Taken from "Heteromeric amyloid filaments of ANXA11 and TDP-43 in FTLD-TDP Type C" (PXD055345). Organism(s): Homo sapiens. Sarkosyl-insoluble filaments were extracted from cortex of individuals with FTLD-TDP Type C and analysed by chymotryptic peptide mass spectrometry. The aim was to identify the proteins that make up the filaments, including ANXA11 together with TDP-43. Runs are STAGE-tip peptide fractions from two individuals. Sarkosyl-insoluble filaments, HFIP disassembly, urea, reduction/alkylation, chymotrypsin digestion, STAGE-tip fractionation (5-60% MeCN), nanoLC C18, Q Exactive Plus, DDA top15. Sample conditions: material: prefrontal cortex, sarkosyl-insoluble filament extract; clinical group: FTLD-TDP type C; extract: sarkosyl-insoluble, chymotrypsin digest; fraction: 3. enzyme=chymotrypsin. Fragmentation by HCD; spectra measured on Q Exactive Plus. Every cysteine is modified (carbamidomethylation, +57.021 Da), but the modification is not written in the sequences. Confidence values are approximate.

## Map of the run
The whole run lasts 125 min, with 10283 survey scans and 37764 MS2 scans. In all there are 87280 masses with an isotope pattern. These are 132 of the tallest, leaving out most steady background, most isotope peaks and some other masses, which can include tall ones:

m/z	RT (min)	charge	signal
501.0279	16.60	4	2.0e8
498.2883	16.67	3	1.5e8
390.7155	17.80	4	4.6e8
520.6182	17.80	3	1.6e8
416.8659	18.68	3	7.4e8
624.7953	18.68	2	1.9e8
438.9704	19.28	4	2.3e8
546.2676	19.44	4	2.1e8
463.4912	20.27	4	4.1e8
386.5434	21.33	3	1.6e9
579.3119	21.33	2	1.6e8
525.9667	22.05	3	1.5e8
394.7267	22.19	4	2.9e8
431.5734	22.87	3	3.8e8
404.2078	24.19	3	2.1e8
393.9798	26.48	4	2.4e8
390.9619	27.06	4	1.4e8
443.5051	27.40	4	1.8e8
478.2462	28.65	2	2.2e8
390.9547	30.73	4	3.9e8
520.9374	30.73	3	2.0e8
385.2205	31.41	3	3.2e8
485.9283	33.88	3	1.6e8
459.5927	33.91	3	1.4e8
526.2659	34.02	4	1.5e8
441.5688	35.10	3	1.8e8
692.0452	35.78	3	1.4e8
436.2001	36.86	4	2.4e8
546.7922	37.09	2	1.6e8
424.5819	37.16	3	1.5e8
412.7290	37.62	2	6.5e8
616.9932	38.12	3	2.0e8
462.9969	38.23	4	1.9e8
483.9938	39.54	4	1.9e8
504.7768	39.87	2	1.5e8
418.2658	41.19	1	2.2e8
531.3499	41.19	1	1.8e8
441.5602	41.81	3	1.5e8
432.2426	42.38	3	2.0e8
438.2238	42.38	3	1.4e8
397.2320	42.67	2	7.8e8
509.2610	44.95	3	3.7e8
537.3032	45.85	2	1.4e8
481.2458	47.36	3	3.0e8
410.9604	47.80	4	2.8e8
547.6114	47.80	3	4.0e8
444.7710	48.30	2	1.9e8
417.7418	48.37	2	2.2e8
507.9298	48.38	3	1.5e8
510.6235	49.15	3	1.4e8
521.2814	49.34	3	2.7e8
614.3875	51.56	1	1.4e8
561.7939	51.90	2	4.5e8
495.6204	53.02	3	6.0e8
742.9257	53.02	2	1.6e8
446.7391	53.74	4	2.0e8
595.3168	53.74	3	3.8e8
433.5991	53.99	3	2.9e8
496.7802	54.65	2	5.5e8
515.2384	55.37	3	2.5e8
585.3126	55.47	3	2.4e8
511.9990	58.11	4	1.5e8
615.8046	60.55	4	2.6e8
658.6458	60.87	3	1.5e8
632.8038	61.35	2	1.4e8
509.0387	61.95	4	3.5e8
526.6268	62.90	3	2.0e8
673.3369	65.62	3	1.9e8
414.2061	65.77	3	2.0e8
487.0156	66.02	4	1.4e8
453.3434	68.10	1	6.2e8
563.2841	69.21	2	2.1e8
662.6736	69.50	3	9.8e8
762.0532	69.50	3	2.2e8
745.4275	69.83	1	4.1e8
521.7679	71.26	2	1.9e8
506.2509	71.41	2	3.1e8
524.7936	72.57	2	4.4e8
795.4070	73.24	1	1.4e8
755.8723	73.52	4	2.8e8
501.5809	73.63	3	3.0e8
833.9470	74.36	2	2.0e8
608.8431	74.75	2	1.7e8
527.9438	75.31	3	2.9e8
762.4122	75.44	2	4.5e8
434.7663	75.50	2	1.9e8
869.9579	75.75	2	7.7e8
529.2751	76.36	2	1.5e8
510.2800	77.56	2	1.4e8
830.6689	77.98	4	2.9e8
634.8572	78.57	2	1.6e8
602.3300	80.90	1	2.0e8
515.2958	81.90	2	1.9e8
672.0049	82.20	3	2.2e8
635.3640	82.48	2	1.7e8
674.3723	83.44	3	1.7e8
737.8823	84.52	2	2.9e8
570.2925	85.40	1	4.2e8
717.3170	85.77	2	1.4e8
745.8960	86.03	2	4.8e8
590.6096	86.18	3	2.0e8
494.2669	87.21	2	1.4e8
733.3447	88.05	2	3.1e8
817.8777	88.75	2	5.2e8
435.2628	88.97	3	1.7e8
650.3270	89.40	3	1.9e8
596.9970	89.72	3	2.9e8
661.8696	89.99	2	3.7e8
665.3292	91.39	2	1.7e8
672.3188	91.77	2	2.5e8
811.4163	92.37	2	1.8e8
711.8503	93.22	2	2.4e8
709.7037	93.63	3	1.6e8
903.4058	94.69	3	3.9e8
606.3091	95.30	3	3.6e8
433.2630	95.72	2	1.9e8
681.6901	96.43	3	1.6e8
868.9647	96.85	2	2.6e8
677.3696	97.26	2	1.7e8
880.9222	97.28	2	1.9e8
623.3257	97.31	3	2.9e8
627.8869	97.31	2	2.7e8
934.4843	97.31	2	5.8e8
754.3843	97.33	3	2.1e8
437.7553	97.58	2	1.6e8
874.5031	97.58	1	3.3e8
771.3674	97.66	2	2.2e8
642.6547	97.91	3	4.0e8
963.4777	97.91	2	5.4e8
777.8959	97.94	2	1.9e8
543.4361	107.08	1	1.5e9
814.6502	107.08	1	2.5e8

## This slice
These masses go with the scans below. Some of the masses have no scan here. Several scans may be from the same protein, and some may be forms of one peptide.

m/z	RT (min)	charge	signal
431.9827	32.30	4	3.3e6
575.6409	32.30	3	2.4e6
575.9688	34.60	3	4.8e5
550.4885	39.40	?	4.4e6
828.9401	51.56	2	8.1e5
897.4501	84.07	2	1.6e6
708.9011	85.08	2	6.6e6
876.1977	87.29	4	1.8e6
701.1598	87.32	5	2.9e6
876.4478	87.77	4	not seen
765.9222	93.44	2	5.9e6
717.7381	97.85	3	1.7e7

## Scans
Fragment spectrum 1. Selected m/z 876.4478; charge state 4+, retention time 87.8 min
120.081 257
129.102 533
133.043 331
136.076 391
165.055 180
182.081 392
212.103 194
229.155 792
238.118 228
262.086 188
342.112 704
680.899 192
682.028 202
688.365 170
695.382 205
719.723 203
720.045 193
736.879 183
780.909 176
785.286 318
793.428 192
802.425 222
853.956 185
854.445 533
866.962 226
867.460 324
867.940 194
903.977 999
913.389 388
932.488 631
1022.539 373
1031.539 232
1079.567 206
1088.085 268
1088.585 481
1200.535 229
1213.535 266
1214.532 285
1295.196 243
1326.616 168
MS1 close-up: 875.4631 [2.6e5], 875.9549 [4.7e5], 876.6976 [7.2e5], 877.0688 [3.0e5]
Ions assigned:
| m/z | ion |
|---|---|
| 182.081 | y1 +Y |
| 342.112 | y2 +C |
| 913.389 | y7 |
| 1213.535 | y10 +SNV |
| 1326.616 | y11 +I |
| 695.382 | b12++ |
| 780.909 | b14++ +GN |
| 854.445 | b15++ +F |
| 903.977 | b16++ +V |
| 932.488 | b17++ +G |
| 1031.539 | b19++ +PT |
| 1088.085 | b20++ +I |
| 1022.539 | b19-H2O++ |
| 1079.567 | b20-NH3++ |
| 212.103 | int(PN) |
| 262.086 | int(TC) |
| 120.081 | imm. F |
| 133.043 | imm. C(cam) |
| 136.076 | imm. Y |
| 1088.585 | b20++ isotope |
| 1214.532 | y10 isotope |
First choice: DGRKIKVKGYEN(deam)GNFVGPTIISNVKPNMTCY at M+2
Estimated confidence: 85%
From: Methylmalonate-semialdehyde/malonate-semialdehyde dehydrogenase [acylating], mitochondrial (ALDH6A1, Q02252)

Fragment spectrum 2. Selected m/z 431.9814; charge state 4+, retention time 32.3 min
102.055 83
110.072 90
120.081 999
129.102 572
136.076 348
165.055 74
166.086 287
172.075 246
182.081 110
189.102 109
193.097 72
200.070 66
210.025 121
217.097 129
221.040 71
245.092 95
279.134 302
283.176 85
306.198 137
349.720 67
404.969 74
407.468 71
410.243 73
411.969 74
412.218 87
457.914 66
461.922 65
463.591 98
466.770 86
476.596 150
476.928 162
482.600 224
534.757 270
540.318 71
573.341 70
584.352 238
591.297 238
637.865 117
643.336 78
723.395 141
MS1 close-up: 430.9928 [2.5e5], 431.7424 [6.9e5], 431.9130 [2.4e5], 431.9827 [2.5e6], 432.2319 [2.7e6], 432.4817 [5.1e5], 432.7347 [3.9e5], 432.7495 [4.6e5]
Ions assigned:
| m/z | ion |
|---|---|
| 166.086 | y1 +F |
| 349.720 | b6++ |
| 573.341 | b10++ |
| 637.865 | b11++ +E |
| 463.591 | b12+++ +N |
| 723.395 | b13++ +G |
| 482.600 | b13+++ |
| 102.055 | imm. E |
| 120.081 | imm. F |
| 136.076 | imm. Y |
First choice: DGRKIKVKGYENGNF
Estimated confidence: 90%
From: Methylmalonate-semialdehyde/malonate-semialdehyde dehydrogenase [acylating], mitochondrial (ALDH6A1, Q02252)

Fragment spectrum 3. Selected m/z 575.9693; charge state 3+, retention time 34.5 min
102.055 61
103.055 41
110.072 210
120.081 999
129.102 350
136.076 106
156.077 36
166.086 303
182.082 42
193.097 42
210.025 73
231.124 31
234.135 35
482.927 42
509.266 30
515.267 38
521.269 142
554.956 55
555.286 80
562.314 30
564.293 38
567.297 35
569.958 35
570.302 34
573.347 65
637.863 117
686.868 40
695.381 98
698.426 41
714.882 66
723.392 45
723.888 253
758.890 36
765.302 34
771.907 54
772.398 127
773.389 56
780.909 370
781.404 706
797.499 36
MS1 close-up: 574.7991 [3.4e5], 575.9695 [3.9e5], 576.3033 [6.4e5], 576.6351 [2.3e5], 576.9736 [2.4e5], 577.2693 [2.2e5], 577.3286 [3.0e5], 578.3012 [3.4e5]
Relative to scan 2, this peptide measures about 0.99 Da heavier. Shared peaks include that scan's b10++, b11++ and y1. Shifted by that mass, divided by the ion's charge: scan 2's b13++ to 723.888.
Ions assigned:
| m/z | ion |
|---|---|
| 166.086 | y1 +F |
| 698.426 | b6 |
| 797.499 | b7 +V |
| 573.347 | b10++ +KGY |
| 637.863 | b11++ +E |
| 695.381 | b12++ +N(deam) |
| 723.888 | b13++ +G |
| 780.909 | b14++ +N |
| 156.077 | b3-H2O++ |
| 686.868 | b12-NH3++ |
| 714.882 | b13-H2O++ |
| 771.907 | b14-H2O++ |
| 772.398 | b14-NH3++ |
| 102.055 | imm. E |
| 120.081 | imm. F |
| 136.076 | imm. Y |
First choice: DGRKIKVKGYEN(deam)GNF
Estimated confidence: 95%
From: Methylmalonate-semialdehyde/malonate-semialdehyde dehydrogenase [acylating], mitochondrial (ALDH6A1, Q02252)

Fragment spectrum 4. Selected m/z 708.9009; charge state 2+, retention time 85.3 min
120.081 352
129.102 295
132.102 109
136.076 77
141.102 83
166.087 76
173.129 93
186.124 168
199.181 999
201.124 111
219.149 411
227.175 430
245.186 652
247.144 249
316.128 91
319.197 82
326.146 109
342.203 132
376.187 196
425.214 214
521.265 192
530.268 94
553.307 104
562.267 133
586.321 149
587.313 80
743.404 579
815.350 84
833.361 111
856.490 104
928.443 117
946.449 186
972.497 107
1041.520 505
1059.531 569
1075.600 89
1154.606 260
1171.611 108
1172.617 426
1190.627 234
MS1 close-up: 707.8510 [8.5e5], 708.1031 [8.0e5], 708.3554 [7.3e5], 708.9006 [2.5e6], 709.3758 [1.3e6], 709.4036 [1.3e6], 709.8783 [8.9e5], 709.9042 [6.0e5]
Ions assigned:
| m/z | ion |
|---|---|
| 132.102 | y1 +L |
| 245.186 | y2 +L |
| 1075.600 | y11 |
| 1190.627 | y12 +D |
| 227.175 | b2 +LI |
| 342.203 | b3 +D |
| 972.497 | b10 |
| 1059.531 | b11 +S |
| 530.268 | b11++ |
| 1172.617 | b12 +I |
| 1041.520 | b11-H2O |
| 521.265 | b11-H2O++ |
| 1154.606 | b12-H2O |
| 199.181 | a2 |
| 173.129 | int(SI-CO) |
| 201.124 | int(SI) |
First choice: LIDSGTKEGASILL
Estimated confidence: 99%
From: Methylmalonate-semialdehyde/malonate-semialdehyde dehydrogenase [acylating], mitochondrial (ALDH6A1, Q02252)

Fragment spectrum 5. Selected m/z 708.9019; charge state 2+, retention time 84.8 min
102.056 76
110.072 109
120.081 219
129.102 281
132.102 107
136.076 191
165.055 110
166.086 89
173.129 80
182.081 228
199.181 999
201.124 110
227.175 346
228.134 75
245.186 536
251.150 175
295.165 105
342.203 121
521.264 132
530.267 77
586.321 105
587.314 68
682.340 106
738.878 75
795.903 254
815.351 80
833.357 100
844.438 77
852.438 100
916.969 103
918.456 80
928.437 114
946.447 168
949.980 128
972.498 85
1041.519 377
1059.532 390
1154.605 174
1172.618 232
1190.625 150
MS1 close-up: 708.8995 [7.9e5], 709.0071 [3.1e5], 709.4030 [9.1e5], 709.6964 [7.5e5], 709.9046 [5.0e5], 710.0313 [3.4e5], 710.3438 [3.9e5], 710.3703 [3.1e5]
The same precursor as scan 4. Shared peaks include scan 4's b3, b10, b11, b11++, b12, y1, y2 and y12.
Ions assigned:
| m/z | ion |
|---|---|
| 132.102 | y1 +L |
| 245.186 | y2 +L |
| 1190.625 | y12 |
| 227.175 | b2 +LI |
| 342.203 | b3 +D |
| 844.438 | b8 |
| 972.498 | b10 +GA |
| 1059.532 | b11 +S |
| 530.267 | b11++ |
| 1172.618 | b12 +I |
| 1041.519 | b11-H2O |
| 521.264 | b11-H2O++ |
| 1154.605 | b12-H2O |
| 199.181 | a2 |
| 173.129 | int(SI-CO) |
| 201.124 | int(SI) |
| 102.056 | imm. E |
First choice: LIDSGTKEGASILL
Estimated confidence: 99%
From: Methylmalonate-semialdehyde/malonate-semialdehyde dehydrogenase [acylating], mitochondrial (ALDH6A1, Q02252)

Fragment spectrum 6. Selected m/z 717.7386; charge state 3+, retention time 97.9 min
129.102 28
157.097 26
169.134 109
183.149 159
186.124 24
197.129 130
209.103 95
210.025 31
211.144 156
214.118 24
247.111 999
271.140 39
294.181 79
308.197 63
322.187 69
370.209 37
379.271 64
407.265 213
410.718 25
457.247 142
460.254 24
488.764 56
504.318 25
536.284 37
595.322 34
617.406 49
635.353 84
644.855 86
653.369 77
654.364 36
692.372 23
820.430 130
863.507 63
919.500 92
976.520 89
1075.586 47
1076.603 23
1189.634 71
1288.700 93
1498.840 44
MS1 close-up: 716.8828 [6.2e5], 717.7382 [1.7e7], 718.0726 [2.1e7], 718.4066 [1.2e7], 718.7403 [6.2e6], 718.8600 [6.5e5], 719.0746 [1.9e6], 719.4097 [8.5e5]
Ions assigned:
| m/z | ion |
|---|---|
| 247.111 | y2 +PM |
| 457.247 | y4 +PL |
| 653.369 | y6 +PV |
| 863.507 | y8 +PI |
| 209.103 | b2 +AH |
| 322.187 | b3 +L |
| 536.284 | b5 +VD |
| 635.353 | b6 +V |
| 692.372 | b7 +G |
| 820.430 | b8 +Q |
| 410.718 | b8++ |
| 919.500 | b9 +V |
| 460.254 | b9++ |
| 976.520 | b10 +G |
| 488.764 | b10++ |
| 1075.586 | b11 +V |
| 1189.634 | b12 +N |
| 595.322 | b12++ |
| 1288.700 | b13 +V |
| 644.855 | b13++ |
| 1498.840 | b15 +PI |
| 129.102 | int(VG-CO) |
| 157.097 | int(VG) |
| 169.134 | int(VP-CO) |
| 183.149 | int(PI-CO) |
| 186.124 | int(VN-CO) |
| 197.129 | int(VP) |
| 211.144 | int(PI) |
| 214.118 | int(VN) |
| 271.140 | int(GVN) |
| 294.181 | int(PVP) |
| 308.197 | int(PIP) |
| 370.209 | int(VGVN) |
| 407.265 | int(VPIP) |
| 504.318 | int(PIPVP) |
| 617.406 | int(PIPVPL) |
First choice: AHLVDVGQVGVNVPIPVPLPM
Estimated confidence: 99%
From: Methylmalonate-semialdehyde/malonate-semialdehyde dehydrogenase [acylating], mitochondrial (ALDH6A1, Q02252)

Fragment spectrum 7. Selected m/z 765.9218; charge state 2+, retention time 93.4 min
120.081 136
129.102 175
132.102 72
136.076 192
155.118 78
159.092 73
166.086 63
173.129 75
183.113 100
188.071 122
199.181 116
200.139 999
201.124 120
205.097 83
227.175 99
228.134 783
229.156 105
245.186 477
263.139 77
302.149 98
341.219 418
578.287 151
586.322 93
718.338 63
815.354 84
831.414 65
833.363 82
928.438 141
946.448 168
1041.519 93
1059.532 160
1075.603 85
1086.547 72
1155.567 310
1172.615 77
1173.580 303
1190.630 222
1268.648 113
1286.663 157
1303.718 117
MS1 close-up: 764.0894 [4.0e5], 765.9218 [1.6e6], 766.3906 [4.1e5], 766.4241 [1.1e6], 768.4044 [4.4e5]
Relative to scan 5, this peptide measures about 114.04 Da heavier. Recurring here: scan 5's y1, y2 and y12. Shifted by that mass: scan 5's b2 to 341.219 (b3 here), b10 to 1086.547 (b11 here), b11 to 1173.580 (b12 here), b12 to 1286.663 (b13 here).
Ions assigned:
| m/z | ion |
|---|---|
| 132.102 | y1 +L |
| 245.186 | y2 +L |
| 1075.603 | y11 |
| 1190.630 | y12 +D |
| 1303.718 | y13 +I |
| 228.134 | b2 +NL |
| 341.219 | b3 +I |
| 1086.547 | b11 |
| 1173.580 | b12 +S |
| 1286.663 | b13 +I |
| 227.175 | y2-H2O |
| 1172.615 | y12-H2O |
| 1155.567 | b12-H2O |
| 578.287 | b12-H2O++ |
| 1268.648 | b13-H2O |
| 200.139 | a2 |
| 173.129 | int(SI-CO) |
| 183.113 | int(SI-H2O) |
| 201.124 | int(SI) |
First choice: NLIDSGTKEGASILL
Estimated confidence: 99%
From: Methylmalonate-semialdehyde/malonate-semialdehyde dehydrogenase [acylating], mitochondrial (ALDH6A1, Q02252)

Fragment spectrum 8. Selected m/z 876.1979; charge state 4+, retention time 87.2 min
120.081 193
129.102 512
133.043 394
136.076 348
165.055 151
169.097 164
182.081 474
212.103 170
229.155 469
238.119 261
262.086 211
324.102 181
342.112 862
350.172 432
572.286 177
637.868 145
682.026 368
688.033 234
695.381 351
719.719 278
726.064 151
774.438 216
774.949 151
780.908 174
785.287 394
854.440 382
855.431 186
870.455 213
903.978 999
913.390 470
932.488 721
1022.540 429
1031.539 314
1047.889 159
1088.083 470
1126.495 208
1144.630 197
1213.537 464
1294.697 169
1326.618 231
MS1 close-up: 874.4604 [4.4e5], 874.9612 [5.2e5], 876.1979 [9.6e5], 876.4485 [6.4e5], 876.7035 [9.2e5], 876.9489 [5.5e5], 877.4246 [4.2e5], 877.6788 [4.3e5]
Ions assigned:
| m/z | ion |
|---|---|
| 182.081 | y1 +Y |
| 342.112 | y2 +C |
| 785.287 | y6 |
| 913.390 | y7 +K |
| 1126.495 | y9 +NV |
| 1213.537 | y10 +S |
| 1326.618 | y11 +I |
| 637.868 | b11++ |
| 695.381 | b12++ +N(deam) |
| 780.908 | b14++ +GN |
| 854.440 | b15++ +F |
| 903.978 | b16++ +V |
| 932.488 | b17++ +G |
| 1031.539 | b19++ +PT |
| 688.033 | b19+++ |
| 1088.083 | b20++ +I |
| 1144.630 | b21++ +I |
| 1294.697 | b24++ +SNV |
| 324.102 | y2-H2O |
| 1022.540 | b19-H2O++ |
| 212.103 | int(PN) |
| 262.086 | int(TC) |
| 120.081 | imm. F |
| 133.043 | imm. C(cam) |
| 136.076 | imm. Y |
First choice: DGRKIKVKGYEN(deam)GNFVGPTIISNVKPNMTCY at M+1
Estimated confidence: 85%
From: Methylmalonate-semialdehyde/malonate-semialdehyde dehydrogenase [acylating], mitochondrial (ALDH6A1, Q02252)

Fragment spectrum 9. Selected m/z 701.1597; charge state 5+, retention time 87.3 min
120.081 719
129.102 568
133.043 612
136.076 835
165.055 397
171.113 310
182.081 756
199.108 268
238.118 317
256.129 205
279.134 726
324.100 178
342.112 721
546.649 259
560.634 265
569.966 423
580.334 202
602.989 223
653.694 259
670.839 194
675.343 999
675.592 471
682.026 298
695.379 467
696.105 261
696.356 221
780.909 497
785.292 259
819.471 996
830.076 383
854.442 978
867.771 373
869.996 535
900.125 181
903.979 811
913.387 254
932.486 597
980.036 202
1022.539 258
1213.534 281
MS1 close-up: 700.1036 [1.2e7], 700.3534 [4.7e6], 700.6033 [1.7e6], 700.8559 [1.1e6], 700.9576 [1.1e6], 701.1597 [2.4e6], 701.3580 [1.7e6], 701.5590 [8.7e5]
Ions assigned:
| m/z | ion |
|---|---|
| 182.081 | y1 +Y |
| 342.112 | y2 +C |
| 785.292 | y6 |
| 913.387 | y7 +K |
| 1213.534 | y10 +SNV |
| 695.379 | b12++ |
| 780.909 | b14++ +GN |
| 854.442 | b15++ +F |
| 569.966 | b15+++ |
| 903.979 | b16++ +V |
| 602.989 | b16+++ |
| 932.486 | b17++ +G |
| 324.100 | y2-H2O |
| 1022.539 | b19-H2O++ |
| 171.113 | int(PT-CO) |
| 199.108 | int(PT) |
| 238.118 | int(GPT-H2O) |
| 256.129 | int(GPT) |
| 120.081 | imm. F |
| 133.043 | imm. C(cam) |
| 136.076 | imm. Y |
First choice: DGRKIKVKGYEN(deam)GNFVGPTIISNVKPNMTCY at M+1
Estimated confidence: 90%
From: Methylmalonate-semialdehyde/malonate-semialdehyde dehydrogenase [acylating], mitochondrial (ALDH6A1, Q02252)

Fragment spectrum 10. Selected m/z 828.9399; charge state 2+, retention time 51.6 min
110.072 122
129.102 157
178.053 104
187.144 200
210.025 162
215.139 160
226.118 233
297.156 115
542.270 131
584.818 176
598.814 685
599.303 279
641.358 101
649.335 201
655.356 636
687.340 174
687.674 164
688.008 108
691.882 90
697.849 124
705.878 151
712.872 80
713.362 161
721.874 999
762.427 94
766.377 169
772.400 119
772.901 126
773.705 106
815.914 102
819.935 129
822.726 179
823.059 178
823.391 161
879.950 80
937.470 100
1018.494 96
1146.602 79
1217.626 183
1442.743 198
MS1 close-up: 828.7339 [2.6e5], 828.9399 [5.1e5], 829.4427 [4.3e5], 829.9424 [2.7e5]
Ions assigned:
| m/z | ion |
|---|---|
| 1018.494 | y8 |
| 1146.602 | y9 +K |
| 1217.626 | y10 +A |
| 1442.743 | y12 +PQ |
| 721.874 | y12++ |
| 772.400 | y13++ +T |
| 215.139 | b2 +IT |
| 649.335 | b11++ |
| 705.878 | b12++ +L |
| 762.427 | b13++ +I |
| 712.872 | y12-H2O++ |
| 713.362 | y12-NH3++ |
| 187.144 | a2 |
| 819.935 | precursor-H2O++ |
| 297.156 | int(PQA) |
| 772.901 | y13++ isotope |
First choice: ITPQAKERVCNLID
Estimated confidence: 99%
From: Methylmalonate-semialdehyde/malonate-semialdehyde dehydrogenase [acylating], mitochondrial (ALDH6A1, Q02252)

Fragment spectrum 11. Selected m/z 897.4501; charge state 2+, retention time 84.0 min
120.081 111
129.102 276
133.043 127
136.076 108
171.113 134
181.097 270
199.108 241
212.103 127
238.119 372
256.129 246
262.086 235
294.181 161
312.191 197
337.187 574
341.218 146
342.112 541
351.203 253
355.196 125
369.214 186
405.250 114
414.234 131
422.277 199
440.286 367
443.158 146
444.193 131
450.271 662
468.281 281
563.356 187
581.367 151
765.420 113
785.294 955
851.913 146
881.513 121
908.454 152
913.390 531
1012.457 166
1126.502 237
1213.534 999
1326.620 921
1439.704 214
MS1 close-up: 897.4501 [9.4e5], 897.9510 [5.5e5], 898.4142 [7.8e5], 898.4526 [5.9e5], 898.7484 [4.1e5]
Ions assigned:
| m/z | ion |
|---|---|
| 342.112 | y2 +CY |
| 443.158 | y3 +T |
| 785.294 | y6 +PNM |
| 913.390 | y7 +K |
| 1012.457 | y8 +V |
| 1126.502 | y9 +N |
| 1213.534 | y10 +S |
| 1326.620 | y11 +I |
| 1439.704 | y12 +I |
| 355.196 | b4 |
| 468.281 | b5 +I |
| 581.367 | b6 +I |
| 881.513 | b9 +SNV |
| 337.187 | b4-H2O |
| 450.271 | b5-H2O |
| 563.356 | b6-H2O |
| 765.420 | b8-NH3 |
| 129.102 | a2 |
| 440.286 | a5 |
| 171.113 | int(PT-CO) |
| 181.097 | int(PT-H2O) |
| 199.108 | int(PT) |
| 212.103 | int(PN) |
| 238.119 | int(GPT-H2O) |
| 256.129 | int(GPT) |
| 262.086 | int(TC) |
| 294.181 | int(PTI-H2O) |
| 312.191 | int(PTI) |
| 369.214 | int(GPTI) |
| 414.234 | int(ISNV) |
| 444.193 | int(PNMT) |
| 133.043 | imm. C(cam) |
| 136.076 | imm. Y |
First choice: VGPTIISNVKPNMTCY
Estimated confidence: 99%
From: Methylmalonate-semialdehyde/malonate-semialdehyde dehydrogenase [acylating], mitochondrial (ALDH6A1, Q02252)

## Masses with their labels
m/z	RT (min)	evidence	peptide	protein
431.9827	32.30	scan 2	DGRKIKVKGYENGNF	ALDH6A1
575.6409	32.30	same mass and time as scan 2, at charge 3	DGRKIKVKGYENGNF	ALDH6A1
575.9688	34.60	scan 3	DGRKIKVKGYEN(deam)GNF	ALDH6A1
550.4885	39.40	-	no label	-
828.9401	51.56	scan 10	ITPQAKERVCNLID	ALDH6A1
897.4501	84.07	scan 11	VGPTIISNVKPNMTCY	ALDH6A1
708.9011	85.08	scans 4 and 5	LIDSGTKEGASILL	ALDH6A1
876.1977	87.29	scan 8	DGRKIKVKGYEN(deam)GNFVGPTIISNVKPNMTCY at M+1	ALDH6A1
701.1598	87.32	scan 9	DGRKIKVKGYEN(deam)GNFVGPTIISNVKPNMTCY at M+1	ALDH6A1
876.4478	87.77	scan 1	DGRKIKVKGYEN(deam)GNFVGPTIISNVKPNMTCY at M+2	ALDH6A1
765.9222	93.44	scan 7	NLIDSGTKEGASILL	ALDH6A1
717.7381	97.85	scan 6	AHLVDVGQVGVNVPIPVPLPM	ALDH6A1

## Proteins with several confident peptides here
- Scans 1, 2, 3, 4, 5, 6, 7, 8, 9, 10 and 11: 7 peptides of Methylmalonate-semialdehyde/malonate-semialdehyde dehydrogenase [acylating], mitochondrial (ALDH6A1, Q02252). These scans cover residues 359-414 and 461-481 of its 535 residues.